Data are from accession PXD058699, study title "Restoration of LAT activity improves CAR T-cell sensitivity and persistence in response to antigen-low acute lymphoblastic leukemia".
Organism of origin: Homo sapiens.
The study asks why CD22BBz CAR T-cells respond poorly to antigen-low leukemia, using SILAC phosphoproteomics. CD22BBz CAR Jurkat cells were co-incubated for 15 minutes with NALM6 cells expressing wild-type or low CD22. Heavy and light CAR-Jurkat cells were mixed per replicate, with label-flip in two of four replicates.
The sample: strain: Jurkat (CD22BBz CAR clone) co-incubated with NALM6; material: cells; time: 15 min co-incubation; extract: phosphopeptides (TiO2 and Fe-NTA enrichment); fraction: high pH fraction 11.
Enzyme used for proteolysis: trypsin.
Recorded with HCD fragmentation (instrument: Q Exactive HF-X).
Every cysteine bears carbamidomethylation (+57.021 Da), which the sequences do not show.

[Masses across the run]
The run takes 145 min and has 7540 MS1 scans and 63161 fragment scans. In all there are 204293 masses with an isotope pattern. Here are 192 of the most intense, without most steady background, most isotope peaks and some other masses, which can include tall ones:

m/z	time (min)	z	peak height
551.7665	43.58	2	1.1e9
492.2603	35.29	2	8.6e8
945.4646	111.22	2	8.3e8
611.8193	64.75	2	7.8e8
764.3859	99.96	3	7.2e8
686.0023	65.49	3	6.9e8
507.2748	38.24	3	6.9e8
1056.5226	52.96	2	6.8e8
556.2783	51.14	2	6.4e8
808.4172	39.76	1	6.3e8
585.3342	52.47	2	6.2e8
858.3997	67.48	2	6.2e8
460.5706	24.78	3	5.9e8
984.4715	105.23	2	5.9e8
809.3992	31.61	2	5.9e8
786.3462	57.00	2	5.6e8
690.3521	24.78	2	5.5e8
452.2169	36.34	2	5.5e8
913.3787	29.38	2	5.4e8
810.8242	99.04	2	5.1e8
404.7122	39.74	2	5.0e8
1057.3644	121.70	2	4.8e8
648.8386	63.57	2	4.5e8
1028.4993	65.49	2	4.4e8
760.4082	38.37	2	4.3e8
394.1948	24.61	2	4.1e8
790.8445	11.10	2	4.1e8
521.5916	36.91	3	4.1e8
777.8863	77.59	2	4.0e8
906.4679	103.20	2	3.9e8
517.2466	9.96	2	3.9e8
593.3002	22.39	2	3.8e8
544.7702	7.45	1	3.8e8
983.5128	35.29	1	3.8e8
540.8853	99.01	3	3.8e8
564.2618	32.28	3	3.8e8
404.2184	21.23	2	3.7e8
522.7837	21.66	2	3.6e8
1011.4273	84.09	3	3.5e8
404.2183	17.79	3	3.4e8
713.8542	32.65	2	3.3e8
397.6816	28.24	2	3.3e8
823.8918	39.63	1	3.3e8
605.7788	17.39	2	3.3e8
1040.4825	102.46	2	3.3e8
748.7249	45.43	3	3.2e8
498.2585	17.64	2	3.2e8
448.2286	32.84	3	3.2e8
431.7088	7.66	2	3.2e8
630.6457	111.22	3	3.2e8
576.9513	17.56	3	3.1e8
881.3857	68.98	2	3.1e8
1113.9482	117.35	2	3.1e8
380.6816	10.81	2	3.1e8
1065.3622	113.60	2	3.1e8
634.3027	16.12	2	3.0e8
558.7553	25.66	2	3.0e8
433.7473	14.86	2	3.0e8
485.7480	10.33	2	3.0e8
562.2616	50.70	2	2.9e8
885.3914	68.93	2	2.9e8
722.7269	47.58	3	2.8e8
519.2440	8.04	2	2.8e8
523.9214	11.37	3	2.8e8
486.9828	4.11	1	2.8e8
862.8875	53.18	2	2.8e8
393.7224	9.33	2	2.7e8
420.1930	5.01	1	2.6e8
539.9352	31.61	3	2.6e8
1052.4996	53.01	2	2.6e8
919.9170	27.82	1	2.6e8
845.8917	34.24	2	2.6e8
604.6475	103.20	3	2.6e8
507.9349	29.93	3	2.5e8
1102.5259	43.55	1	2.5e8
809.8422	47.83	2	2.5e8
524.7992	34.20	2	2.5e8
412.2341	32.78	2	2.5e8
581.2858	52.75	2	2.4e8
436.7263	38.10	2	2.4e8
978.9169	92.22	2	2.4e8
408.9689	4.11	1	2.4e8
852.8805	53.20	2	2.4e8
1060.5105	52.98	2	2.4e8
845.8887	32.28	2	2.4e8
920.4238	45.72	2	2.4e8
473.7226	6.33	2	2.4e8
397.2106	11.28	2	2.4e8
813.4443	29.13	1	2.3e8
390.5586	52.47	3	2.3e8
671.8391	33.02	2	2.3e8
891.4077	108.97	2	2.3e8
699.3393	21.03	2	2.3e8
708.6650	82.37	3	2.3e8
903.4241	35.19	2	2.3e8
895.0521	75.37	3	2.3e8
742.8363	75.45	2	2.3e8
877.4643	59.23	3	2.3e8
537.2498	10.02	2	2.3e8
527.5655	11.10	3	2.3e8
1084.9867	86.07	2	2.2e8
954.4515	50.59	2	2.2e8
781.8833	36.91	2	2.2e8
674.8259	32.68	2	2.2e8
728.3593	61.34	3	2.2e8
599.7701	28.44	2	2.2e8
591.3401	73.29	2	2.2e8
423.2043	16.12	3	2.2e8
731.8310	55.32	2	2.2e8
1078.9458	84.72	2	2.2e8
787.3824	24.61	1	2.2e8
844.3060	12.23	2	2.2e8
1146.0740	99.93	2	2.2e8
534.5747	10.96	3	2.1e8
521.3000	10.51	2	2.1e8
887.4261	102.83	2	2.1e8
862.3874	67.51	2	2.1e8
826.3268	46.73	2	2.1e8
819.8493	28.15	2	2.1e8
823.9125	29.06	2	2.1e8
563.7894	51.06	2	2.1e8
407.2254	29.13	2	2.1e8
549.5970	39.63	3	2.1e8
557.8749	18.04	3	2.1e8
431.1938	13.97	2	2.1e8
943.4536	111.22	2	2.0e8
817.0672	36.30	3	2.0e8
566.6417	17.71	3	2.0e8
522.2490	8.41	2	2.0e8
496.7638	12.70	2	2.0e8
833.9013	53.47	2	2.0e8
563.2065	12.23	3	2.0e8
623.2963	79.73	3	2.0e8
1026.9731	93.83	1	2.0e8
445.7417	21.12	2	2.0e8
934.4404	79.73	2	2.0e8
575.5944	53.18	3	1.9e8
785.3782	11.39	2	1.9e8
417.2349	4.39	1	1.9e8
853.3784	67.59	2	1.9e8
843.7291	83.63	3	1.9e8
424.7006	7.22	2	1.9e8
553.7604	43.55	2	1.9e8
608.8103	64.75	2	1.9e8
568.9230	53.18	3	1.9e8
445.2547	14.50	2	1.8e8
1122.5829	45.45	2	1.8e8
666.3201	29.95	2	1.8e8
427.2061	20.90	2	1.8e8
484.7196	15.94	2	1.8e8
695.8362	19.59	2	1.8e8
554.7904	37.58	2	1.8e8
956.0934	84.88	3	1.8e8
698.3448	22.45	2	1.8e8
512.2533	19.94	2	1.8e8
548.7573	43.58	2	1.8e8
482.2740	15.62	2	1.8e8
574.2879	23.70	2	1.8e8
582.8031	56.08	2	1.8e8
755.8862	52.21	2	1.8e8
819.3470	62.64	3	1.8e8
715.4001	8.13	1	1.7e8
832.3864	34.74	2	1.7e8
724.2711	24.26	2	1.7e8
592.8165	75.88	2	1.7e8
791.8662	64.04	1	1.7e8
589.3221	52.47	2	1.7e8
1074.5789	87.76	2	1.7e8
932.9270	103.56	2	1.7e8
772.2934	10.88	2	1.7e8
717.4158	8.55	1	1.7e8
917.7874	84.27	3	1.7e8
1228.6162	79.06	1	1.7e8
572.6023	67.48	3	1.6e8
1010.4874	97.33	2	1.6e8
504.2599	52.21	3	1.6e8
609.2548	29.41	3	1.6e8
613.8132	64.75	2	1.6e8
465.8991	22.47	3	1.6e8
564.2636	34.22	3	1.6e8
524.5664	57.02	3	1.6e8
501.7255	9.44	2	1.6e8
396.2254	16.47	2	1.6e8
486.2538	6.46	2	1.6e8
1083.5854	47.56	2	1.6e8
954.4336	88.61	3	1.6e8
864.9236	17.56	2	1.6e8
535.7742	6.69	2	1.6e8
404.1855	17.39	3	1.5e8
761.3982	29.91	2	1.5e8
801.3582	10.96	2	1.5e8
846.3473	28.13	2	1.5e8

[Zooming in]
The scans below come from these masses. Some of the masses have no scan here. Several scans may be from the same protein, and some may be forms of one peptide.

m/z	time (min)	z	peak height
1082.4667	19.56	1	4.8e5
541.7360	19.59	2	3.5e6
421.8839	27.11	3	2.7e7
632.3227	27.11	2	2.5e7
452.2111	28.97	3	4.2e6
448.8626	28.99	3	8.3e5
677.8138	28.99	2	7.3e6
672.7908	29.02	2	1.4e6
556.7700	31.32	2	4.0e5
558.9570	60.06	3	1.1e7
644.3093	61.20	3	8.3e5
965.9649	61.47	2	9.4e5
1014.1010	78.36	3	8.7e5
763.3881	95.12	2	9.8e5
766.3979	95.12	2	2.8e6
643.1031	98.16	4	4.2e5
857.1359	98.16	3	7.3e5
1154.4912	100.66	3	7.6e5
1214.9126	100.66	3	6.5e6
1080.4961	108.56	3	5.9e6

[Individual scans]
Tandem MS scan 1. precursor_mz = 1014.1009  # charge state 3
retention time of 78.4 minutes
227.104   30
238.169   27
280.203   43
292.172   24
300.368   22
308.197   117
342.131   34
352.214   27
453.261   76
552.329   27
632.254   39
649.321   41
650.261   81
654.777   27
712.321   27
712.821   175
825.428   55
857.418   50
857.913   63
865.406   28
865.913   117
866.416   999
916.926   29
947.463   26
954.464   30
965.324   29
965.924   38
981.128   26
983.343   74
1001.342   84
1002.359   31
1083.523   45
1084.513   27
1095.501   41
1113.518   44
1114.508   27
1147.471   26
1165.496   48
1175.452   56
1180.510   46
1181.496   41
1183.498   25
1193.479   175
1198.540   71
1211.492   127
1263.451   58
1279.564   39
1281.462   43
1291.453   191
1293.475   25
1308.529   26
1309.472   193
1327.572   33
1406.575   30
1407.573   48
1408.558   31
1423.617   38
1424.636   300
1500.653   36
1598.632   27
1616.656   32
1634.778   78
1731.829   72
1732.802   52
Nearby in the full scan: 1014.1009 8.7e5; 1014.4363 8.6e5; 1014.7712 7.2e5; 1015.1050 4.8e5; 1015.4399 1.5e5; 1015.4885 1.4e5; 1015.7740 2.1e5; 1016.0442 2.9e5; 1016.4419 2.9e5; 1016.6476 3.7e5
Best candidate: ER[Label:13C(6)]ECS[Phospho]PSS[Phospho]PLPPLPEDEEGSEVTNSK[Label:2H(4)] [70%]; else ER[Label:13C(6)]ECS[Phospho]PS[Phospho]SPLPPLPEDEEGSEVTNSK[Label:2H(4)] [20%]; else ER[Label:13C(6)]ECSPS[Phospho]S[Phospho]PLPPLPEDEEGSEVTNSK[Label:2H(4)] [10%]
Protein: Protein lin-37 homolog (LIN37, Q96GY3)
Annotation under the best match:
227.104   30 (internal PE)
238.169   27 (y2)
280.203   43 (none)
292.172   24 (b2)
300.368   22 (none)
308.197   117 (internal PLP)
342.131   34 (internal PED)
352.214   27 (y3)
453.261   76 (y4)
552.329   27 (y5)
632.254   39 (none)
649.321   41 (internal PPLPED)
650.261   81 (b5-H3PO4)
654.777   27 (b11-H3PO4 2+)
712.321   27 (none)
712.821   175 (y13 2+)
825.428   55 (y8)
857.418   50 (y16-H2O 2+)
857.913   63 (y16-H2O 2+ isotope)
865.406   28 (none)
865.913   117 (none)
866.416   999 (y16 2+)
916.926   29 (none)
947.463   26 (none)
954.464   30 (y9)
965.324   29 (none)
965.924   38 (none)
981.128   26 (none)
983.343   74 (none)
1001.342   84 (b8-H3PO4)
1002.359   31 (none)
1083.523   45 (y10)
1084.513   27 (none)
1095.501   41 (none)
1113.518   44 (none)
1114.508   27 (none)
1147.471   26 (none)
1165.496   48 (none)
1175.452   56 (none)
1180.510   46 (none)
1181.496   41 (none)
1183.498   25 (none)
1193.479   175 (none)
1198.540   71 (y11)
1211.492   127 (b10-H3PO4)
1263.451   58 (none)
1279.564   39 (none)
1281.462   43 (a10)
1291.453   191 (b10-H2O)
1293.475   25 (none)
1308.529   26 (b11-H3PO4)
1309.472   193 (b10)
1327.572   33 (y12)
1406.575   30 (none)
1407.573   48 (none)
1408.558   31 (none)
1423.617   38 (none)
1424.636   300 (y13)
1500.653   36 (none)
1598.632   27 (b13-H2O)
1616.656   32 (b13)
1634.778   78 (y15)
1731.829   72 (y16)
1732.802   52 (none)

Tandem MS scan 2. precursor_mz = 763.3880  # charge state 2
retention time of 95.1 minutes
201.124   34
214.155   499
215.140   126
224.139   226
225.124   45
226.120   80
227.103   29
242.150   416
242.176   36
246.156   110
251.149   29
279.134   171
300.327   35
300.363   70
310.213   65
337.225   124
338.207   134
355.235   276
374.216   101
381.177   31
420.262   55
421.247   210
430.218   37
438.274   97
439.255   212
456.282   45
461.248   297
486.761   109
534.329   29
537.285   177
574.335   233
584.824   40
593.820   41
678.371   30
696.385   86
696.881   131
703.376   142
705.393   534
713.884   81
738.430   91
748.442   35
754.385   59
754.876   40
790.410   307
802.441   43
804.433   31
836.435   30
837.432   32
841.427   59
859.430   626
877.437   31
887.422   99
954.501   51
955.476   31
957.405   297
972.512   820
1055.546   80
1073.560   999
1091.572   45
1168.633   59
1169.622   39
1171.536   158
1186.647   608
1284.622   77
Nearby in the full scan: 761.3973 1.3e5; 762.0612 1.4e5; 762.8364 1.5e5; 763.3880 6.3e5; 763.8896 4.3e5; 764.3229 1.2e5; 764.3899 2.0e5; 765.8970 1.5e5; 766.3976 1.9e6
Best candidate: QLLTLS[Phospho]SELSQAR [99%]
Protein: Ezrin (EZR, P15311)
Annotation:
201.124   34 (internal LS)
214.155   499 (a2)
215.140   126 (internal LT)
224.139   226 (b2-H2O)
225.124   45 (b2-NH3)
226.120   80 (none)
227.103   29 (none)
242.150   416 (b2)
242.176   36 (none)
246.156   110 (y2)
251.149   29 (none)
279.134   171 (none)
300.327   35 (none)
300.363   70 (none)
310.213   65 (none)
337.225   124 (b3-H2O)
338.207   134 (b3-NH3)
355.235   276 (b3)
374.216   101 (y3)
381.177   31 (none)
420.262   55 (none)
421.247   210 (none)
430.218   37 (y8-H3PO4 2+)
438.274   97 (b4-H2O)
439.255   212 (b4-NH3)
456.282   45 (b4)
461.248   297 (y4)
486.761   109 (y9-H3PO4 2+)
534.329   29 (none)
537.285   177 (y10-H3PO4 2+)
574.335   233 (y5)
584.824   40 (none)
593.820   41 (y11-H3PO4 2+)
678.371   30 (none)
696.385   86 (none)
696.881   131 (none)
703.376   142 (y6)
705.393   534 (none)
713.884   81 (none)
738.430   91 (none)
748.442   35 (none)
754.385   59 (precursor-H2O 2+)
754.876   40 (precursor-NH3 2+)
790.410   307 (y7)
802.441   43 (none)
804.433   31 (none)
836.435   30 (none)
837.432   32 (none)
841.427   59 (none)
859.430   626 (y8-H3PO4)
877.437   31 (none)
887.422   99 (none)
954.501   51 (none)
955.476   31 (none)
957.405   297 (y8)
972.512   820 (y9-H3PO4)
1055.546   80 (none)
1073.560   999 (y10-H3PO4)
1091.572   45 (none)
1168.633   59 (none)
1169.622   39 (none)
1171.536   158 (y10)
1186.647   608 (y11-H3PO4)
1284.622   77 (y11)

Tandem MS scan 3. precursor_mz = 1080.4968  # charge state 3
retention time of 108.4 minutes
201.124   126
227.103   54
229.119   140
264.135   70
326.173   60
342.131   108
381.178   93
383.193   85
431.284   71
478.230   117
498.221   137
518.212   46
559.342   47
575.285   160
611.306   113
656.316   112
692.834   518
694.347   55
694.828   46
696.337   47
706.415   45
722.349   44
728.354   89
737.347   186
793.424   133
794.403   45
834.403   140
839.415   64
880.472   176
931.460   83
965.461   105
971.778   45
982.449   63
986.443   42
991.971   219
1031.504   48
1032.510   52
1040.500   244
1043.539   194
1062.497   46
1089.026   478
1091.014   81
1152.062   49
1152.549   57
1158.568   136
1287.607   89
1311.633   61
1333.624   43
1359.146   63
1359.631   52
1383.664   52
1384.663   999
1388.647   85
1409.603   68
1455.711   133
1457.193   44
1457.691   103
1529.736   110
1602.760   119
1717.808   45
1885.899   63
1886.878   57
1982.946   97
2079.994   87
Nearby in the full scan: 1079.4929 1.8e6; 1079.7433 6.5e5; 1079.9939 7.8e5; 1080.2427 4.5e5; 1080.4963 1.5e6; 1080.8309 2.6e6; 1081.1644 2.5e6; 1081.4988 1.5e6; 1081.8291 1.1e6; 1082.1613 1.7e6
Best candidate: VEPVGEDLGS[Phospho]PPPPADFAPEDYSSFQHIR[Label:13C(6)] [99%]
Protein: Nuclear factor of activated T-cells, cytoplasmic 1 (NFATC1, O95644)
Annotation:
201.124   126 (a2)
227.103   54 (internal EP)
229.119   140 (b2)
264.135   70 (none)
326.173   60 (b3)
342.131   108 (internal PED)
381.178   93 (internal PPAD)
383.193   85 (internal EPVG)
431.284   71 (y3)
478.230   117 (internal PPPAD)
498.221   137 (internal PVGED)
518.212   46 (none)
559.342   47 (y4)
575.285   160 (internal PPPPAD)
611.306   113 (b6)
656.316   112 (none)
692.834   518 (y11 2+)
694.347   55 (none)
694.828   46 (none)
696.337   47 (none)
706.415   45 (y5)
722.349   44 (none)
728.354   89 (y12 2+)
737.347   186 (none)
793.424   133 (none)
794.403   45 (none)
834.403   140 (none)
839.415   64 (b8)
880.472   176 (y7)
931.460   83 (none)
965.461   105 (b10-H3PO4)
971.778   45 (none)
982.449   63 (none)
986.443   42 (none)
991.971   219 (y17 2+)
1031.504   48 (y18-H2O 2+)
1032.510   52 (none)
1040.500   244 (y18 2+)
1043.539   194 (y8)
1062.497   46 (none)
1089.026   478 (y19 2+)
1091.014   81 (none)
1152.062   49 (none)
1152.549   57 (none)
1158.568   136 (y9)
1287.607   89 (y10)
1311.633   61 (none)
1333.624   43 (none)
1359.146   63 (y25-H3PO4 2+)
1359.631   52 (none)
1383.664   52 (none)
1384.663   999 (y11)
1388.647   85 (none)
1409.603   68 (none)
1455.711   133 (y12)
1457.193   44 (y27-H3PO4 2+)
1457.691   103 (y27-H3PO4 2+ isotope)
1529.736   110 (none)
1602.760   119 (y13)
1717.808   45 (y14)
1885.899   63 (y16)
1886.878   57 (none)
1982.946   97 (y17)
2079.994   87 (y18)

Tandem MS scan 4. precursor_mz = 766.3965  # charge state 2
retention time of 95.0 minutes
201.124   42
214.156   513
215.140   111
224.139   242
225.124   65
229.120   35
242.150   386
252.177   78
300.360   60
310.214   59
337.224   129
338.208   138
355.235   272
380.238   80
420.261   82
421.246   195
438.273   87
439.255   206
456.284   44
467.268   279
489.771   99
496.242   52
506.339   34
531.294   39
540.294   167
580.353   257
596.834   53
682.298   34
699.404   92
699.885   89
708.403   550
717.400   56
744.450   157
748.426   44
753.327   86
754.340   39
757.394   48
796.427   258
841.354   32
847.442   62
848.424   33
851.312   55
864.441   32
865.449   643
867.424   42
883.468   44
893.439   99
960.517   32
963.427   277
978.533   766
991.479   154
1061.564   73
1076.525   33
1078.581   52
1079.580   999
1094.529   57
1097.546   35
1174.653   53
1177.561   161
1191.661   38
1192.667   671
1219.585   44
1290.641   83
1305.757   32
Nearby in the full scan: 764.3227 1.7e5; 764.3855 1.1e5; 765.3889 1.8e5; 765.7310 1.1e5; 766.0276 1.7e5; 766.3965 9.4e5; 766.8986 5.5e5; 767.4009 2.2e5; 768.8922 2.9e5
Compared with scan 2, the neutral mass is about 6.02 Da heavier. Recurring here: scan 2's b2, b3 and b4. Moved by the same mass: scan 2's y2 to 252.18, y3 to 380.24, y4 to 467.27, y5 to 580.35, y7 to 796.43.
Best candidate: QLLTLS[Phospho]SELSQAR[Label:13C(6)] [99%]
Protein: Ezrin (EZR, P15311)
Annotation:
201.124   42 (internal LS)
214.156   513 (a2)
215.140   111 (internal LT)
224.139   242 (b2-H2O)
225.124   65 (b2-NH3)
229.120   35 (none)
242.150   386 (b2)
252.177   78 (y2)
300.360   60 (none)
310.214   59 (none)
337.224   129 (b3-H2O)
338.208   138 (b3-NH3)
355.235   272 (b3)
380.238   80 (y3)
420.261   82 (none)
421.246   195 (none)
438.273   87 (b4-H2O)
439.255   206 (b4-NH3)
456.284   44 (b4)
467.268   279 (y4)
489.771   99 (y9-H3PO4 2+)
496.242   52 (none)
506.339   34 (none)
531.294   39 (none)
540.294   167 (y10-H3PO4 2+)
580.353   257 (y5)
596.834   53 (y11-H3PO4 2+)
682.298   34 (none)
699.404   92 (none)
699.885   89 (none)
708.403   550 (none)
717.400   56 (none)
744.450   157 (none)
748.426   44 (none)
753.327   86 (none)
754.340   39 (none)
757.394   48 (precursor-H2O 2+)
796.427   258 (y7)
841.354   32 (none)
847.442   62 (none)
848.424   33 (none)
851.312   55 (none)
864.441   32 (none)
865.449   643 (y8-H3PO4)
867.424   42 (none)
883.468   44 (none)
893.439   99 (none)
960.517   32 (none)
963.427   277 (y8)
978.533   766 (y9-H3PO4)
991.479   154 (none)
1061.564   73 (none)
1076.525   33 (none)
1078.581   52 (none)
1079.580   999 (y10-H3PO4)
1094.529   57 (none)
1097.546   35 (none)
1174.653   53 (none)
1177.561   161 (y10)
1191.661   38 (none)
1192.667   671 (y11-H3PO4)
1219.585   44 (none)
1290.641   83 (y11)
1305.757   32 (y12-H3PO4)

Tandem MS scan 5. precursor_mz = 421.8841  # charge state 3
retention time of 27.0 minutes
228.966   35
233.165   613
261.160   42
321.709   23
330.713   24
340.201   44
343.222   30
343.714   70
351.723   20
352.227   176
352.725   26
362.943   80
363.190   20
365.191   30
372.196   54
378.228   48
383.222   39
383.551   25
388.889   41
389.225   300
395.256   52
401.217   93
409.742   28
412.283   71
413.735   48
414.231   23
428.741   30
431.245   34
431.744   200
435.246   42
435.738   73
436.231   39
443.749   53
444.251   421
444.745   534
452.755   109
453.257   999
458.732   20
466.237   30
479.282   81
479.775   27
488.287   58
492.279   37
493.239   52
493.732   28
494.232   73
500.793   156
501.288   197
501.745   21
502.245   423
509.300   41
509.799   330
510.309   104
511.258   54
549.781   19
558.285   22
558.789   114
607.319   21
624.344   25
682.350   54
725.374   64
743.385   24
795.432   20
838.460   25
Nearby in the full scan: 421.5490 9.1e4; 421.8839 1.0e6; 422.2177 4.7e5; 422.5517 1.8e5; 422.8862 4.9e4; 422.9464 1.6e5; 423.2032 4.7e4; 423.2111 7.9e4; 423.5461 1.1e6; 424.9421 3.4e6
Best candidate: FISDR[Label:13C(6)]ES[Phospho]R[Label:13C(6)]R[Label:13C(6)] [99%]
Protein: Sodium-coupled neutral amino acid symporter 1 (SLC38A1, Q9H2H9)
Annotation:
228.966   35 (none)
233.165   613 (a2)
261.160   42 (b2)
321.709   23 (none)
330.713   24 (none)
340.201   44 (none)
343.222   30 (none)
343.714   70 (none)
351.723   20 (none)
352.227   176 (y5-H3PO4 2+)
352.725   26 (none)
362.943   80 (none)
363.190   20 (none)
365.191   30 (internal SDR[Label:13C(6)])
372.196   54 (none)
378.228   48 (none)
383.222   39 (none)
383.551   25 (none)
388.889   41 (none)
389.225   300 (precursor-H3PO4 3+)
395.256   52 (none)
401.217   93 (y5 2+)
409.742   28 (y6-H3PO4 2+)
412.283   71 (y3-H3PO4)
413.735   48 (none)
414.231   23 (none)
428.741   30 (none)
431.245   34 (none)
431.744   200 (none)
435.246   42 (none)
435.738   73 (none)
436.231   39 (none)
443.749   53 (none)
444.251   421 (none)
444.745   534 (none)
452.755   109 (none)
453.257   999 (y7-H3PO4 2+)
458.732   20 (y6 2+)
466.237   30 (none)
479.282   81 (none)
479.775   27 (none)
488.287   58 (none)
492.279   37 (none)
493.239   52 (y3-NH3)
493.732   28 (y7-NH3 2+)
494.232   73 (internal SDR[Label:13C(6)]E)
500.793   156 (none)
501.288   197 (none)
501.745   21 (none)
502.245   423 (y7 2+)
509.300   41 (none)
509.799   330 (y8-H3PO4 2+)
510.309   104 (none)
511.258   54 (none)
549.781   19 (y8-H2O 2+)
558.285   22 (none)
558.789   114 (y8 2+)
607.319   21 (b5-H2O)
624.344   25 (none)
682.350   54 (none)
725.374   64 (none)
743.385   24 (none)
795.432   20 (none)
838.460   25 (none)

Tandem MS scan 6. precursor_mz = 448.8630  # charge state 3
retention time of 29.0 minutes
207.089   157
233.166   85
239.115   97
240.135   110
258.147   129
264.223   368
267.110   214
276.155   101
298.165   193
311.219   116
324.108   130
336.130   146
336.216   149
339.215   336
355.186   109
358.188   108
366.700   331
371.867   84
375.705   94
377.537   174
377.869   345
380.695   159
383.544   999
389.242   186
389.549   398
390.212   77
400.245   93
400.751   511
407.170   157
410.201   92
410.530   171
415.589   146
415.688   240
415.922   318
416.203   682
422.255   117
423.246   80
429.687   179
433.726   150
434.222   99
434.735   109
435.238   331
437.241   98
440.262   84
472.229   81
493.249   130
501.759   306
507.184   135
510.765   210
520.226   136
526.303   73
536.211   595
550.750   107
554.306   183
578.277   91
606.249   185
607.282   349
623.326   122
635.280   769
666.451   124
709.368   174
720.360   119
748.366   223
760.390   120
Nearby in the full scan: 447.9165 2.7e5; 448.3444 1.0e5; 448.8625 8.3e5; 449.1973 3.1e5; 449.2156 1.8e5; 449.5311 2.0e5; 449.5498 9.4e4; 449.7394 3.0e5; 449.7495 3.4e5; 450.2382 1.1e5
Best candidate: RS[Phospho]LTNS[Phospho]HLEK [95%]
Protein: Sodium-coupled neutral amino acid symporter 1 (SLC38A1, Q9H2H9)
Annotation:
207.089   157 (none)
233.166   85 (none)
239.115   97 (none)
240.135   110 (none)
258.147   129 (y2-H2O)
264.223   368 (none)
267.110   214 (none)
276.155   101 (y2)
298.165   193 (y5-H3PO4 2+)
311.219   116 (none)
324.108   130 (b2)
336.130   146 (none)
336.216   149 (none)
339.215   336 (b3-H3PO4)
355.186   109 (y6-H3PO4 2+)
358.188   108 (none)
366.700   331 (none)
371.867   84 (none)
375.705   94 (none)
377.537   174 (none)
377.869   345 (none)
380.695   159 (none)
383.544   999 (none)
389.242   186 (y3)
389.549   398 (none)
390.212   77 (none)
400.245   93 (none)
400.751   511 (none)
407.170   157 (none)
410.201   92 (none)
410.530   171 (none)
415.589   146 (none)
415.688   240 (none)
415.922   318 (none)
416.203   682 (precursor-H3PO4 3+)
422.255   117 (none)
423.246   80 (none)
429.687   179 (b7-H3PO4 2+)
433.726   150 (none)
434.222   99 (none)
434.735   109 (none)
435.238   331 (none)
437.241   98 (none)
440.262   84 (b4-H3PO4)
472.229   81 (none)
493.249   130 (none)
501.759   306 (none)
507.184   135 (none)
510.765   210 (none)
520.226   136 (b4-H2O)
526.303   73 (y4)
536.211   595 (none)
550.750   107 (b9-H3PO4 2+)
554.306   183 (b5-H3PO4)
578.277   91 (none)
606.249   185 (none)
607.282   349 (none)
623.326   122 (none)
635.280   769 (none)
666.451   124 (none)
709.368   174 (y6-H3PO4)
720.360   119 (none)
748.366   223 (none)
760.390   120 (none)

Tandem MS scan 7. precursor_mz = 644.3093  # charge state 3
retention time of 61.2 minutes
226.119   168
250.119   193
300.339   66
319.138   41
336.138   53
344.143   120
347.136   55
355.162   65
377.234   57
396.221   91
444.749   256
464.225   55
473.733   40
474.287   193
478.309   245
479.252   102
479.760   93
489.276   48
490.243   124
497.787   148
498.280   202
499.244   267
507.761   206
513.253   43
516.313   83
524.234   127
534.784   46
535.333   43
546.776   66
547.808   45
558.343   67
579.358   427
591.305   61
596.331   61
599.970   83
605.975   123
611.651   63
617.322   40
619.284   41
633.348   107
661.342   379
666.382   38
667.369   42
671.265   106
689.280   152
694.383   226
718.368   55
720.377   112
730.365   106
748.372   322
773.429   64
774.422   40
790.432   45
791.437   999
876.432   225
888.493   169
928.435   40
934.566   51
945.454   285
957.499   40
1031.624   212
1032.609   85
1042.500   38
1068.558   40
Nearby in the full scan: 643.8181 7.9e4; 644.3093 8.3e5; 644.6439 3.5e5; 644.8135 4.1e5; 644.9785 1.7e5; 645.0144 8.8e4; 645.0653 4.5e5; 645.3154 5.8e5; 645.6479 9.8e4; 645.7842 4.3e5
Best candidate: R[Label:13C(6)]FSTYSQS[Phospho]PPDTPSLR[Label:13C(6)] [99%]
Protein: Rho family-interacting cell polarization regulator 1 (RIPOR1, Q6ZS17)
Annotation:
226.119   168 (none)
250.119   193 (none)
300.339   66 (none)
319.138   41 (none)
336.138   53 (none)
344.143   120 (none)
347.136   55 (none)
355.162   65 (none)
377.234   57 (none)
396.221   91 (y7 2+)
444.749   256 (y8 2+)
464.225   55 (none)
473.733   40 (none)
474.287   193 (none)
478.309   245 (y4)
479.252   102 (none)
479.760   93 (none)
489.276   48 (none)
490.243   124 (none)
497.787   148 (none)
498.280   202 (b4)
499.244   267 (none)
507.761   206 (none)
513.253   43 (none)
516.313   83 (none)
524.234   127 (none)
534.784   46 (none)
535.333   43 (none)
546.776   66 (none)
547.808   45 (none)
558.343   67 (none)
579.358   427 (y5)
591.305   61 (none)
596.331   61 (none)
599.970   83 (none)
605.975   123 (none)
611.651   63 (precursor-H3PO4 3+)
617.322   40 (none)
619.284   41 (none)
633.348   107 (a5)
661.342   379 (b5)
666.382   38 (none)
667.369   42 (none)
671.265   106 (none)
689.280   152 (none)
694.383   226 (y6)
718.368   55 (none)
720.377   112 (a6)
730.365   106 (b6-H2O)
748.372   322 (b6)
773.429   64 (y7-H2O)
774.422   40 (none)
790.432   45 (none)
791.437   999 (y7)
876.432   225 (b7)
888.493   169 (y8)
928.435   40 (none)
934.566   51 (none)
945.454   285 (b8-H3PO4)
957.499   40 (none)
1031.624   212 (none)
1032.609   85 (none)
1042.500   38 (b9-H3PO4)
1068.558   40 (none)

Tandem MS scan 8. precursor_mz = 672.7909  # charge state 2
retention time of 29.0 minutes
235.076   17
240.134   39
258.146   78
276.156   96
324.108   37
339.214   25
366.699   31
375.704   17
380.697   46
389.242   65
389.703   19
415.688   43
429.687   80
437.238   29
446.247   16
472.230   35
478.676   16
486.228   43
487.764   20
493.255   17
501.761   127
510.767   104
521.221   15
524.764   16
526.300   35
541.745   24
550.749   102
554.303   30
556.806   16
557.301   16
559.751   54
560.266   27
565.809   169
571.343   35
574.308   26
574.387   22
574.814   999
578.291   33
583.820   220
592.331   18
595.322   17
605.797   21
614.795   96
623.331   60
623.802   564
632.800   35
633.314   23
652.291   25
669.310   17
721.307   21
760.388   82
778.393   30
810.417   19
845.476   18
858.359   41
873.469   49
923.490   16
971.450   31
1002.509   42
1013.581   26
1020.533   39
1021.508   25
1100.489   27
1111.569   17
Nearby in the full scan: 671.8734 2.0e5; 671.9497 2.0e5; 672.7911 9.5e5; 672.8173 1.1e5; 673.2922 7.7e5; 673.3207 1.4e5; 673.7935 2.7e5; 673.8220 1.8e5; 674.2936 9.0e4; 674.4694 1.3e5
Same neutral mass as scan 6, at another charge and at about the same time. The peaks in common include that scan's b2, y2, y3 and y4.
Best candidate: RS[Phospho]LTNS[Phospho]HLEK [98%]
Protein: Sodium-coupled neutral amino acid symporter 1 (SLC38A1, Q9H2H9)
Annotation:
235.076   17 (none)
240.134   39 (none)
258.146   78 (y2-H2O)
276.156   96 (y2)
324.108   37 (b2)
339.214   25 (b3-H3PO4)
366.699   31 (none)
375.704   17 (none)
380.697   46 (none)
389.242   65 (y3)
389.703   19 (none)
415.688   43 (none)
429.687   80 (b7-H3PO4 2+)
437.238   29 (none)
446.247   16 (none)
472.230   35 (none)
478.676   16 (b7 2+)
486.228   43 (b8-H3PO4 2+)
487.764   20 (none)
493.255   17 (none)
501.761   127 (none)
510.767   104 (none)
521.221   15 (b4-NH3)
524.764   16 (none)
526.300   35 (y4)
541.745   24 (none)
550.749   102 (b9-H3PO4 2+)
554.303   30 (b5-H3PO4)
556.806   16 (none)
557.301   16 (none)
559.751   54 (none)
560.266   27 (none)
565.809   169 (none)
571.343   35 (none)
574.308   26 (none)
574.387   22 (none)
574.814   999 (none)
578.291   33 (none)
583.820   220 (none)
592.331   18 (none)
595.322   17 (y5-H3PO4)
605.797   21 (none)
614.795   96 (none)
623.331   60 (none)
623.802   564 (precursor-H3PO4 2+)
632.800   35 (none)
633.314   23 (none)
652.291   25 (b5)
669.310   17 (none)
721.307   21 (b6-H3PO4)
760.388   82 (none)
778.393   30 (none)
810.417   19 (y7-H3PO4)
845.476   18 (none)
858.359   41 (b7-H3PO4)
873.469   49 (none)
923.490   16 (y8-H3PO4)
971.450   31 (b8-H3PO4)
1002.509   42 (none)
1013.581   26 (none)
1020.533   39 (none)
1021.508   25 (none)
1100.489   27 (b9-H3PO4)
1111.569   17 (none)

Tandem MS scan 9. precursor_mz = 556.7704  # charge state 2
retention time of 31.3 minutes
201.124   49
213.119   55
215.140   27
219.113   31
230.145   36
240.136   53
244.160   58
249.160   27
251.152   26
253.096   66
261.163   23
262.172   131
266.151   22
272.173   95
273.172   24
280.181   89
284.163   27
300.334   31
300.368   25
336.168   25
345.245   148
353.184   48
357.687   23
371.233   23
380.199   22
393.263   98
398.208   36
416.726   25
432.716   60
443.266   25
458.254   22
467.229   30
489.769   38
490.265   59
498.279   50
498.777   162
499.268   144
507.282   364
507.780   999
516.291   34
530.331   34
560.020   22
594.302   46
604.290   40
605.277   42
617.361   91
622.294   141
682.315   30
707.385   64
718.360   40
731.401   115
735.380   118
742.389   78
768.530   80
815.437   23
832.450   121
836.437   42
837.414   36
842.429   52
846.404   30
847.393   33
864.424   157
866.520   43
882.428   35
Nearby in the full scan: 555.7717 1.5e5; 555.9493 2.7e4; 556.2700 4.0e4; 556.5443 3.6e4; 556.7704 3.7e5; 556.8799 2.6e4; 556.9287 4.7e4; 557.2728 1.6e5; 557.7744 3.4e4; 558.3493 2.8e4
Best candidate: S[Phospho]LTNSHLEK[Label:2H(4)] [99%]
Protein: Sodium-coupled neutral amino acid symporter 1 (SLC38A1, Q9H2H9)
Annotation:
201.124   49 (none)
213.119   55 (none)
215.140   27 (internal LT)
219.113   31 (none)
230.145   36 (none)
240.136   53 (none)
244.160   58 (none)
249.160   27 (none)
251.152   26 (internal HL)
253.096   66 (a2)
261.163   23 (none)
262.172   131 (y2-H2O)
266.151   22 (none)
272.173   95 (none)
273.172   24 (none)
280.181   89 (y2)
284.163   27 (b3-H3PO4)
300.334   31 (none)
300.368   25 (none)
336.168   25 (none)
345.245   148 (none)
353.184   48 (none)
357.687   23 (y6-NH3 2+)
371.233   23 (none)
380.199   22 (none)
393.263   98 (y3)
398.208   36 (b4-H3PO4)
416.726   25 (y7 2+)
432.716   60 (b8-H3PO4 2+)
443.266   25 (none)
458.254   22 (none)
467.229   30 (internal SHLE)
489.769   38 (none)
490.265   59 (none)
498.279   50 (none)
498.777   162 (none)
499.268   144 (none)
507.282   364 (none)
507.780   999 (precursor-H3PO4 2+)
516.291   34 (none)
530.331   34 (y4)
560.020   22 (none)
594.302   46 (none)
604.290   40 (none)
605.277   42 (none)
617.361   91 (y5)
622.294   141 (b6-H3PO4)
682.315   30 (none)
707.385   64 (none)
718.360   40 (none)
731.401   115 (y6)
735.380   118 (b7-H3PO4)
742.389   78 (none)
768.530   80 (none)
815.437   23 (none)
832.450   121 (y7)
836.437   42 (none)
837.414   36 (none)
842.429   52 (none)
846.404   30 (none)
847.393   33 (none)
864.424   157 (b8-H3PO4)
866.520   43 (none)
882.428   35 (none)

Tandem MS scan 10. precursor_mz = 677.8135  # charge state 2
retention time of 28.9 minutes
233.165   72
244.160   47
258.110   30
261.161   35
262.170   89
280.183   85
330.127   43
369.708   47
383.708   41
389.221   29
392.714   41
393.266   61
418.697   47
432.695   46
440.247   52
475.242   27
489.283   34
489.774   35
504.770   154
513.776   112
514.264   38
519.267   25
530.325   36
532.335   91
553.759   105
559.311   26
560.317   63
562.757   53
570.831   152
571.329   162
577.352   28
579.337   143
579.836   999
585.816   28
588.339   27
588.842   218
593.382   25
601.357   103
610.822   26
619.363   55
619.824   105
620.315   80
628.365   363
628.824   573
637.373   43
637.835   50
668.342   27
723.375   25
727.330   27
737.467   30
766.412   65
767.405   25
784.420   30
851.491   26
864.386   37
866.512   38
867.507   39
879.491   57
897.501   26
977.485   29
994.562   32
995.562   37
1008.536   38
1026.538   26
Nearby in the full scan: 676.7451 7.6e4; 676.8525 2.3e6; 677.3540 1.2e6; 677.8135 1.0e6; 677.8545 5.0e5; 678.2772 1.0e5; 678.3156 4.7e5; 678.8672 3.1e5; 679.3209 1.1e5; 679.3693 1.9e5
Compared with scan 9, this peptide measures about 242.09 Da heavier. Shared peaks include scan 9's y2, y3 and y4.
Best candidate: R[Label:13C(6)]S[Phospho]LTNS[Phospho]HLEK[Label:2H(4)] [65%]; else R[Label:13C(6)]SLT[Phospho]NS[Phospho]HLEK[Label:2H(4)] [15%]; else R[Label:13C(6)]S[Phospho]LT[Phospho]NSHLEK[Label:2H(4)] [10%]
Protein: Sodium-coupled neutral amino acid symporter 1 (SLC38A1, Q9H2H9)
Annotation under the best match:
233.165   72 (none)
244.160   47 (none)
258.110   30 (none)
261.161   35 (none)
262.170   89 (y2-H2O)
280.183   85 (y2)
330.127   43 (b2)
369.708   47 (none)
383.708   41 (none)
389.221   29 (none)
392.714   41 (none)
393.266   61 (y3)
418.697   47 (none)
432.695   46 (b7-H3PO4 2+)
440.247   52 (none)
475.242   27 (none)
489.283   34 (none)
489.774   35 (none)
504.770   154 (none)
513.776   112 (none)
514.264   38 (none)
519.267   25 (none)
530.325   36 (y4)
532.335   91 (none)
553.759   105 (b9-H3PO4 2+)
559.311   26 (none)
560.317   63 (b5-H3PO4)
562.757   53 (none)
570.831   152 (none)
571.329   162 (none)
577.352   28 (none)
579.337   143 (none)
579.836   999 (none)
585.816   28 (none)
588.339   27 (none)
588.842   218 (none)
593.382   25 (none)
601.357   103 (none)
610.822   26 (none)
619.363   55 (none)
619.824   105 (none)
620.315   80 (none)
628.365   363 (none)
628.824   573 (precursor-H3PO4 2+)
637.373   43 (none)
637.835   50 (none)
668.342   27 (none)
723.375   25 (none)
727.330   27 (b6-H3PO4)
737.467   30 (none)
766.412   65 (none)
767.405   25 (none)
784.420   30 (none)
851.491   26 (none)
864.386   37 (b7-H3PO4)
866.512   38 (none)
867.507   39 (none)
879.491   57 (none)
897.501   26 (none)
977.485   29 (b8-H3PO4)
994.562   32 (none)
995.562   37 (none)
1008.536   38 (none)
1026.538   26 (none)

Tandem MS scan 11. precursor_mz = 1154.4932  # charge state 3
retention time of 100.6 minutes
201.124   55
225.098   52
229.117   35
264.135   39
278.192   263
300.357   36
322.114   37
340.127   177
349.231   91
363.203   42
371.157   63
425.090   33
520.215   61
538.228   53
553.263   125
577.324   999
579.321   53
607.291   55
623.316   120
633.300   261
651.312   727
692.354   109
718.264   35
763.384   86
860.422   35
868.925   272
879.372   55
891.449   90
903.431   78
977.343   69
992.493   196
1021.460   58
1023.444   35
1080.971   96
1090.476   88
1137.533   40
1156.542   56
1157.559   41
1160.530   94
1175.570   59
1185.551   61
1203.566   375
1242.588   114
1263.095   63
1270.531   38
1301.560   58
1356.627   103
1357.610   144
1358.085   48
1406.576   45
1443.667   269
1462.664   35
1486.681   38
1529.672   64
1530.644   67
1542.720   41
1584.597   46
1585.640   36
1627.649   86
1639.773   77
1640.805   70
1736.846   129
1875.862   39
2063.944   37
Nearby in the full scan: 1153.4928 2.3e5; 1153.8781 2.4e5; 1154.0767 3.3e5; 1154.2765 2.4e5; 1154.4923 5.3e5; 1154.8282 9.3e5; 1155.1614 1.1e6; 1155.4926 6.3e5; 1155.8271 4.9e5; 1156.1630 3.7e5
Best candidate: HSDPTLPGTDS[Phospho]LPCS[Phospho]PPVSNSYTQADPMAPR[Label:13C(6)] [95%]
Protein: Rho family-interacting cell polarization regulator 1 (RIPOR1, Q6ZS17)
Annotation:
201.124   55 (none)
225.098   52 (b2)
229.117   35 (none)
264.135   39 (none)
278.192   263 (y2)
300.357   36 (none)
322.114   37 (b3-H2O)
340.127   177 (b3)
349.231   91 (y3)
363.203   42 (none)
371.157   63 (internal PGTD)
425.090   33 (internal PCS[Phospho])
520.215   61 (b5-H2O)
538.228   53 (b5)
553.263   125 (none)
577.324   999 (y5)
579.321   53 (none)
607.291   55 (none)
623.316   120 (a6)
633.300   261 (b6-H2O)
651.312   727 (b6)
692.354   109 (y6)
718.264   35 (internal PCS[Phospho]PPV)
763.384   86 (y7)
860.422   35 (y16-NH3 2+)
868.925   272 (y16 2+)
879.372   55 (none)
891.449   90 (y8)
903.431   78 (y17-H3PO4 2+)
977.343   69 (none)
992.493   196 (y9)
1021.460   58 (b10)
1023.444   35 (y18-H2O 2+)
1080.971   96 (y19 2+)
1090.476   88 (b11-H3PO4)
1137.533   40 (y10-H2O)
1156.542   56 (none)
1157.559   41 (none)
1160.530   94 (none)
1175.570   59 (none)
1185.551   61 (none)
1203.566   375 (b12-H3PO4)
1242.588   114 (y11)
1263.095   63 (none)
1270.531   38 (none)
1301.560   58 (b12)
1356.627   103 (y12)
1357.610   144 (none)
1358.085   48 (none)
1406.576   45 (none)
1443.667   269 (y13)
1462.664   35 (none)
1486.681   38 (none)
1529.672   64 (none)
1530.644   67 (none)
1542.720   41 (y14)
1584.597   46 (none)
1585.640   36 (none)
1627.649   86 (b15-H3PO4)
1639.773   77 (y15)
1640.805   70 (none)
1736.846   129 (y16)
1875.862   39 (none)
2063.944   37 (none)

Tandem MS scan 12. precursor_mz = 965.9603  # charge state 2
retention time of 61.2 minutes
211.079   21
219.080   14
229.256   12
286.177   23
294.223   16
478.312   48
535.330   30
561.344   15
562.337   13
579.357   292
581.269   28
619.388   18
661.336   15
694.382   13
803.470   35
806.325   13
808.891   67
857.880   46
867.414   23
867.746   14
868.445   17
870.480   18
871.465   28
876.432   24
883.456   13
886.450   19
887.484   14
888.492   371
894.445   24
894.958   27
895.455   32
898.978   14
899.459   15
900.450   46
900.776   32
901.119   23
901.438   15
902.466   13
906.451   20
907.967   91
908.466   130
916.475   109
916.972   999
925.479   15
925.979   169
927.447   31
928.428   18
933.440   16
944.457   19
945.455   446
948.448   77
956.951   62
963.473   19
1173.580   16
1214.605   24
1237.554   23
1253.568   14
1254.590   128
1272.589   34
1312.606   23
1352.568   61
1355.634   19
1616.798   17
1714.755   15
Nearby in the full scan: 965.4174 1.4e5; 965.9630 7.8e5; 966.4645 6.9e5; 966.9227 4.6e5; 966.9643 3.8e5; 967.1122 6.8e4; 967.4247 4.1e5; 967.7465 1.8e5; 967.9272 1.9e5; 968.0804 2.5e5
The same neutral mass as scan 7, in a different charge state and at about the same time. Shared peaks include scan 7's b5, b7, y4, y5, y6 and y8.
Best candidate: R[Label:13C(6)]FSTYSQS[Phospho]PPDTPSLR[Label:13C(6)] [90%]
Protein: Rho family-interacting cell polarization regulator 1 (RIPOR1, Q6ZS17)
Annotation:
211.079   21 (none)
219.080   14 (none)
229.256   12 (none)
286.177   23 (none)
294.223   16 (y2)
478.312   48 (y4)
535.330   30 (none)
561.344   15 (y5-H2O)
562.337   13 (y5-NH3)
579.357   292 (y5)
581.269   28 (none)
619.388   18 (none)
661.336   15 (b5)
694.382   13 (y6)
803.470   35 (none)
806.325   13 (none)
808.891   67 (none)
857.880   46 (none)
867.414   23 (none)
867.746   14 (none)
868.445   17 (none)
870.480   18 (y8-H2O)
871.465   28 (y8-NH3)
876.432   24 (b7)
883.456   13 (none)
886.450   19 (none)
887.484   14 (none)
888.492   371 (y8)
894.445   24 (none)
894.958   27 (none)
895.455   32 (none)
898.978   14 (none)
899.459   15 (none)
900.450   46 (none)
900.776   32 (none)
901.119   23 (none)
901.438   15 (none)
902.466   13 (none)
906.451   20 (none)
907.967   91 (none)
908.466   130 (none)
916.475   109 (none)
916.972   999 (precursor-H3PO4 2+)
925.479   15 (none)
925.979   169 (none)
927.447   31 (none)
928.428   18 (none)
933.440   16 (none)
944.457   19 (none)
945.455   446 (b8-H3PO4)
948.448   77 (none)
956.951   62 (precursor-H2O 2+)
963.473   19 (none)
1173.580   16 (none)
1214.605   24 (none)
1237.554   23 (b10)
1253.568   14 (y11-NH3)
1254.590   128 (b11-H3PO4)
1272.589   34 (none)
1312.606   23 (none)
1352.568   61 (b11)
1355.634   19 (b12-H3PO4)
1616.798   17 (none)
1714.755   15 (none)

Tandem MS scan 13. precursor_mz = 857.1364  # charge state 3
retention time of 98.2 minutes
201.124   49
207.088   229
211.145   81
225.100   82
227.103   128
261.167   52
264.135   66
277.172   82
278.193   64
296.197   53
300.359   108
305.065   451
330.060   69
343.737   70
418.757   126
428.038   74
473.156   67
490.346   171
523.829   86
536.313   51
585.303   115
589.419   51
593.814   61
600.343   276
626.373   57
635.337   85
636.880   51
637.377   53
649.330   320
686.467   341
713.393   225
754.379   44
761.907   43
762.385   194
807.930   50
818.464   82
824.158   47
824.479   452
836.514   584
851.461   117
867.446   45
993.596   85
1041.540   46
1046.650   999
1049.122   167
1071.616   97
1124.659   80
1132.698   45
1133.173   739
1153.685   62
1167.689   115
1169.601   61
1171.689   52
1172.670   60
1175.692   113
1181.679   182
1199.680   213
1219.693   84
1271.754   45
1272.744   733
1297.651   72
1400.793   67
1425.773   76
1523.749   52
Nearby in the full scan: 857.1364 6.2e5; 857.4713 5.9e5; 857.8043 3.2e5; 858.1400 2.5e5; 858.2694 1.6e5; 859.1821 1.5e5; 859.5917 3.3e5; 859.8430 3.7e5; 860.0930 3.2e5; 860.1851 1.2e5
Best candidate: HS[Phospho]PAPR[Label:13C(6)]PLVQQPEPLPIQVAFR[Label:13C(6)] [99%]
Protein: Rho family-interacting cell polarization regulator 1 (RIPOR1, Q6ZS17)
Annotation:
201.124   49 (none)
207.088   229 (b2-H3PO4)
211.145   81 (internal PL)
225.100   82 (none)
227.103   128 (internal PE)
261.167   52 (none)
264.135   66 (none)
277.172   82 (none)
278.193   64 (none)
296.197   53 (none)
300.359   108 (none)
305.065   451 (b2)
330.060   69 (none)
343.737   70 (none)
418.757   126 (y7 2+)
428.038   74 (none)
473.156   67 (b4)
490.346   171 (none)
523.829   86 (y9 2+)
536.313   51 (b10-H3PO4 2+)
585.303   115 (b10 2+)
589.419   51 (none)
593.814   61 (none)
600.343   276 (b11-H3PO4 2+)
626.373   57 (y5)
635.337   85 (none)
636.880   51 (y11 2+)
637.377   53 (y11 2+ isotope)
649.330   320 (b11 2+)
686.467   341 (none)
713.393   225 (b13-H3PO4 2+)
754.379   44 (none)
761.907   43 (b14-H3PO4 2+)
762.385   194 (b13 2+)
807.930   50 (none)
818.464   82 (b15-H3PO4 2+)
824.158   47 (none)
824.479   452 (precursor-H3PO4 3+)
836.514   584 (y7)
851.461   117 (precursor-NH3 3+)
867.446   45 (b15 2+)
993.596   85 (none)
1041.540   46 (b9)
1046.650   999 (y9)
1049.122   167 (y18 2+)
1071.616   97 (b10-H3PO4)
1124.659   80 (y20-NH3 2+)
1132.698   45 (none)
1133.173   739 (y20 2+)
1153.685   62 (none)
1167.689   115 (y21-H3PO4 2+)
1169.601   61 (b10)
1171.689   52 (none)
1172.670   60 (none)
1175.692   113 (y10)
1181.679   182 (none)
1199.680   213 (b11-H3PO4)
1219.693   84 (none)
1271.754   45 (none)
1272.744   733 (y11)
1297.651   72 (b11)
1400.793   67 (y12)
1425.773   76 (b13-H3PO4)
1523.749   52 (b13)

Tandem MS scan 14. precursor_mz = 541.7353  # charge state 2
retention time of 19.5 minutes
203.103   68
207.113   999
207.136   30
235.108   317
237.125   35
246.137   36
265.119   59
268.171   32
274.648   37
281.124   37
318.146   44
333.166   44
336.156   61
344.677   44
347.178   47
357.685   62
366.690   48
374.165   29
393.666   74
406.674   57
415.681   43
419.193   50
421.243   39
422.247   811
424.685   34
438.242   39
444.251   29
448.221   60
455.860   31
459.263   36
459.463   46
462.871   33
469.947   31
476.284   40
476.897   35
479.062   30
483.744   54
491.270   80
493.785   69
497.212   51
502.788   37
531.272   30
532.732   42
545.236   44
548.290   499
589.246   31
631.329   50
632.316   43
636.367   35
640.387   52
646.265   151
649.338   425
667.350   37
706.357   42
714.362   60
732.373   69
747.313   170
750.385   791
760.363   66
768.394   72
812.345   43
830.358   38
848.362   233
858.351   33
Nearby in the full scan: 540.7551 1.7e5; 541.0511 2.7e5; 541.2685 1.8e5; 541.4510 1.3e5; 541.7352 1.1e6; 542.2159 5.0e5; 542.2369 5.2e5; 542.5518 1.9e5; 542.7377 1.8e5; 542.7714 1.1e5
Best candidate: AYTTGS[Phospho]PGSR[Label:13C(6)] [99%]
Protein: Rho family-interacting cell polarization regulator 1 (RIPOR1, Q6ZS17)
Annotation:
203.103   68 (internal TT)
207.113   999 (a2)
207.136   30 (none)
235.108   317 (b2)
237.125   35 (internal YT-CO)
246.137   36 (y5-H3PO4 2+)
265.119   59 (internal YT)
268.171   32 (y2)
274.648   37 (y6-H3PO4 2+)
281.124   37 (none)
318.146   44 (b3-H2O)
333.166   44 (none)
336.156   61 (b3)
344.677   44 (none)
347.178   47 (none)
357.685   62 (none)
366.690   48 (none)
374.165   29 (y7 2+)
393.666   74 (none)
406.674   57 (none)
415.681   43 (y8-H2O 2+)
419.193   50 (b4-H2O)
421.243   39 (none)
422.247   811 (y4)
424.685   34 (y8 2+)
438.242   39 (none)
444.251   29 (none)
448.221   60 (none)
455.860   31 (none)
459.263   36 (none)
459.463   46 (none)
462.871   33 (none)
469.947   31 (none)
476.284   40 (none)
476.897   35 (none)
479.062   30 (none)
483.744   54 (none)
491.270   80 (y5-H3PO4)
493.785   69 (none)
497.212   51 (y9-H2O 2+)
502.788   37 (none)
531.272   30 (none)
532.732   42 (precursor-H2O 2+)
545.236   44 (none)
548.290   499 (y6-H3PO4)
589.246   31 (y5)
631.329   50 (none)
632.316   43 (none)
636.367   35 (none)
640.387   52 (none)
646.265   151 (y6)
649.338   425 (y7-H3PO4)
667.350   37 (none)
706.357   42 (none)
714.362   60 (none)
732.373   69 (none)
747.313   170 (y7)
750.385   791 (y8-H3PO4)
760.363   66 (none)
768.394   72 (none)
812.345   43 (none)
830.358   38 (y8-H2O)
848.362   233 (y8)
858.351   33 (none)

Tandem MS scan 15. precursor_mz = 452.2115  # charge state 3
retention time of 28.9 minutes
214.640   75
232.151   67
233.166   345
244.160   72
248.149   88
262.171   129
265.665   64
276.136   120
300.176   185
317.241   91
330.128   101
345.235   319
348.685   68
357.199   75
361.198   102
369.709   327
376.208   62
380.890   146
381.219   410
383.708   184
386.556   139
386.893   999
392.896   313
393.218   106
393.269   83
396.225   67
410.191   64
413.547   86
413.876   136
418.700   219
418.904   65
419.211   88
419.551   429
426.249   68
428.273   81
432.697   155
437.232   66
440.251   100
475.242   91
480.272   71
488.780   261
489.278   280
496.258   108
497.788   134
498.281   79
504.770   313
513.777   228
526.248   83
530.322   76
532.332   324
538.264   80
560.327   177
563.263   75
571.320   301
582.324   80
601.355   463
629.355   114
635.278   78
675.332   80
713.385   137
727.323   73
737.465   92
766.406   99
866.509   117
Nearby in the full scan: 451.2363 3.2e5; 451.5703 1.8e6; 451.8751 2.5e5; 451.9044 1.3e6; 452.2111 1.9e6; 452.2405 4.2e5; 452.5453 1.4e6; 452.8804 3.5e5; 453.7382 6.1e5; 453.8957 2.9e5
Best candidate: R[Label:13C(6)]S[Phospho]LTNS[Phospho]HLEK[Label:2H(4)] [98%]
Protein: Sodium-coupled neutral amino acid symporter 1 (SLC38A1, Q9H2H9)
Annotation:
214.640   75 (none)
232.151   67 (b2-H3PO4)
233.166   345 (none)
244.160   72 (none)
248.149   88 (none)
262.171   129 (y2-H2O)
265.665   64 (y4 2+)
276.136   120 (none)
300.176   185 (y5-H3PO4 2+)
317.241   91 (none)
330.128   101 (b2)
345.235   319 (b3-H3PO4)
348.685   68 (none)
357.199   75 (y6-H3PO4 2+)
361.198   102 (none)
369.709   327 (none)
376.208   62 (none)
380.890   146 (none)
381.219   410 (none)
383.708   184 (none)
386.556   139 (none)
386.893   999 (none)
392.896   313 (none)
393.218   106 (none)
393.269   83 (y3)
396.225   67 (none)
410.191   64 (none)
413.547   86 (none)
413.876   136 (none)
418.700   219 (none)
418.904   65 (none)
419.211   88 (none)
419.551   429 (precursor-H3PO4 3+)
426.249   68 (none)
428.273   81 (none)
432.697   155 (b7-H3PO4 2+)
437.232   66 (none)
440.251   100 (none)
475.242   91 (none)
480.272   71 (none)
488.780   261 (none)
489.278   280 (none)
496.258   108 (none)
497.788   134 (none)
498.281   79 (none)
504.770   313 (none)
513.777   228 (none)
526.248   83 (b4-H2O)
530.322   76 (y4)
532.332   324 (none)
538.264   80 (none)
560.327   177 (b5-H3PO4)
563.263   75 (none)
571.320   301 (none)
582.324   80 (none)
601.355   463 (none)
629.355   114 (none)
635.278   78 (none)
675.332   80 (none)
713.385   137 (y6-H3PO4)
727.323   73 (b6-H3PO4)
737.465   92 (none)
766.406   99 (none)
866.509   117 (none)

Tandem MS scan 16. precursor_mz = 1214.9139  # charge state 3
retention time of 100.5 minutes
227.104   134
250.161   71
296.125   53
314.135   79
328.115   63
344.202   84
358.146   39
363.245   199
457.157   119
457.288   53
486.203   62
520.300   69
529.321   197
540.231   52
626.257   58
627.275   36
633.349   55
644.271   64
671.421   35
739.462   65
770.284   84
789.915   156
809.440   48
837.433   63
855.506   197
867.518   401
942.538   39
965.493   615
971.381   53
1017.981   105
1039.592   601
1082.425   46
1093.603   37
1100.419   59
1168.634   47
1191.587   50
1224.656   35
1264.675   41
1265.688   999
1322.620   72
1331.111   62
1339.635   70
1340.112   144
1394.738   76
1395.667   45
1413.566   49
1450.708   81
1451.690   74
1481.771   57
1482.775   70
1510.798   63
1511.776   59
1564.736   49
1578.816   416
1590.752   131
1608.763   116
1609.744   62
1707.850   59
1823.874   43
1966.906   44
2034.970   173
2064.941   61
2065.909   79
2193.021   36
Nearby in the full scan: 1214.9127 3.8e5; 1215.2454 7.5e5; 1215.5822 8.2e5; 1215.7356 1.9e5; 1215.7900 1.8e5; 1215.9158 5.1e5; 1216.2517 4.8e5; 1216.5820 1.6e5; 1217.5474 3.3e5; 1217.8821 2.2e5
Best candidate: SR[Label:13C(6)]IPS[Phospho]PLQPEMQGTPDDEPSEPEPSPSTLIYR[Label:13C(6)] [99%]
Protein: Protein lin-37 homolog (LIN37, Q96GY3)
Annotation:
227.104   134 (internal PE)
250.161   71 (b2)
296.125   53 (internal TPD-H2O)
314.135   79 (internal TPD)
328.115   63 (internal PDD)
344.202   84 (y2)
358.146   39 (internal PEM)
363.245   199 (b3)
457.157   119 (internal PDDE)
457.288   53 (y3)
486.203   62 (internal QPEM)
520.300   69 (y9 2+)
529.321   197 (b5-H3PO4)
540.231   52 (internal PSEPE)
626.257   58 (none)
627.275   36 (none)
633.349   55 (y11 2+)
644.271   64 (internal PEMQGT)
671.421   35 (y5)
739.462   65 (b7-H3PO4)
770.284   84 (none)
789.915   156 (y14 2+)
809.440   48 (a7)
837.433   63 (b7)
855.506   197 (y7)
867.518   401 (b8-H3PO4)
942.538   39 (y8)
965.493   615 (b8)
971.381   53 (none)
1017.981   105 (y18 2+)
1039.592   601 (y9)
1082.425   46 (none)
1093.603   37 (b10-H3PO4)
1100.419   59 (none)
1168.634   47 (y10)
1191.587   50 (b10)
1224.656   35 (b11-H3PO4)
1264.675   41 (none)
1265.688   999 (y11)
1322.620   72 (b11)
1331.111   62 (y24-NH3 2+)
1339.635   70 (y24 2+)
1340.112   144 (none)
1394.738   76 (y12)
1395.667   45 (none)
1413.566   49 (none)
1450.708   81 (b12)
1451.690   74 (y26-NH3 2+)
1481.771   57 (y13)
1482.775   70 (y13 isotope)
1510.798   63 (b14-H3PO4)
1511.776   59 (none)
1564.736   49 (none)
1578.816   416 (y14)
1590.752   131 (b14-H2O)
1608.763   116 (b14)
1609.744   62 (none)
1707.850   59 (y15)
1823.874   43 (none)
1966.906   44 (b18-H3PO4)
2034.970   173 (y18)
2064.941   61 (b18)
2065.909   79 (none)
2193.021   36 (y20)

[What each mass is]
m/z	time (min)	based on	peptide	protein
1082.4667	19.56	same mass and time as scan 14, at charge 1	AYTTGS[Phospho]PGSR[Label:13C(6)]	RIPOR1
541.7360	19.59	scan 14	AYTTGS[Phospho]PGSR[Label:13C(6)]	RIPOR1
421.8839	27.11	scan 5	FISDR[Label:13C(6)]ES[Phospho]R[Label:13C(6)]R[Label:13C(6)]	SLC38A1
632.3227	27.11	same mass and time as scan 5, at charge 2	FISDR[Label:13C(6)]ES[Phospho]R[Label:13C(6)]R[Label:13C(6)]	SLC38A1
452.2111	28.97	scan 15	R[Label:13C(6)]S[Phospho]LTNS[Phospho]HLEK[Label:2H(4)]	SLC38A1
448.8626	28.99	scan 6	RS[Phospho]LTNS[Phospho]HLEK	SLC38A1
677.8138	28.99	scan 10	R[Label:13C(6)]S[Phospho]LTNS[Phospho]HLEK[Label:2H(4)] (site uncertain)	SLC38A1
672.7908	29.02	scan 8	RS[Phospho]LTNS[Phospho]HLEK	SLC38A1
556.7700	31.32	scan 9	S[Phospho]LTNSHLEK[Label:2H(4)]	SLC38A1
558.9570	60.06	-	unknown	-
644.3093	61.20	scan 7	R[Label:13C(6)]FSTYSQS[Phospho]PPDTPSLR[Label:13C(6)]	RIPOR1
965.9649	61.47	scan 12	R[Label:13C(6)]FSTYSQS[Phospho]PPDTPSLR[Label:13C(6)]	RIPOR1
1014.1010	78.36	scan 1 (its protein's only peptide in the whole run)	ER[Label:13C(6)]ECS[Phospho]PSS[Phospho]PLPPLPEDEEGSEVTNSK[Label:2H(4)] (site uncertain)	LIN37 (rests on one peptide)
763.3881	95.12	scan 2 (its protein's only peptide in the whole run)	QLLTLS[Phospho]SELSQAR	EZR (rests on one peptide)
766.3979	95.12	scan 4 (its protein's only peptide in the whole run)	QLLTLS[Phospho]SELSQAR[Label:13C(6)]	EZR (rests on one peptide)
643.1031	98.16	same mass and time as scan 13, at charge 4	HS[Phospho]PAPR[Label:13C(6)]PLVQQPEPLPIQVAFR[Label:13C(6)]	RIPOR1
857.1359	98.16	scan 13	HS[Phospho]PAPR[Label:13C(6)]PLVQQPEPLPIQVAFR[Label:13C(6)]	RIPOR1
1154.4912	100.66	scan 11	HSDPTLPGTDS[Phospho]LPCS[Phospho]PPVSNSYTQADPMAPR[Label:13C(6)]	RIPOR1
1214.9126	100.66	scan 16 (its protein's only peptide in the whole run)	SR[Label:13C(6)]IPS[Phospho]PLQPEMQGTPDDEPSEPEPSPSTLIYR[Label:13C(6)]	LIN37 (rests on one peptide)
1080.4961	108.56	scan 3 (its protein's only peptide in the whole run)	VEPVGEDLGS[Phospho]PPPPADFAPEDYSSFQHIR[Label:13C(6)]	NFATC1 (rests on one peptide)

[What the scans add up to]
- Scans 1 and 16: 2 peptides of Protein lin-37 homolog (LIN37, Q96GY3). These scans cover residues 131-156 and 178-209 of its 246 residues.
- Scans 5, 6, 8, 9, 10 and 15: 3 peptides of Sodium-coupled neutral amino acid symporter 1 (SLC38A1, Q9H2H9). These scans cover residues 43-60 of its 487 residues.
- Scans 7, 11, 12, 13 and 14: 4 peptides of Rho family-interacting cell polarization regulator 1 (RIPOR1, Q6ZS17). These scans cover residues 166-175, 344-359, 400-421 and 697-727 of its 1223 residues.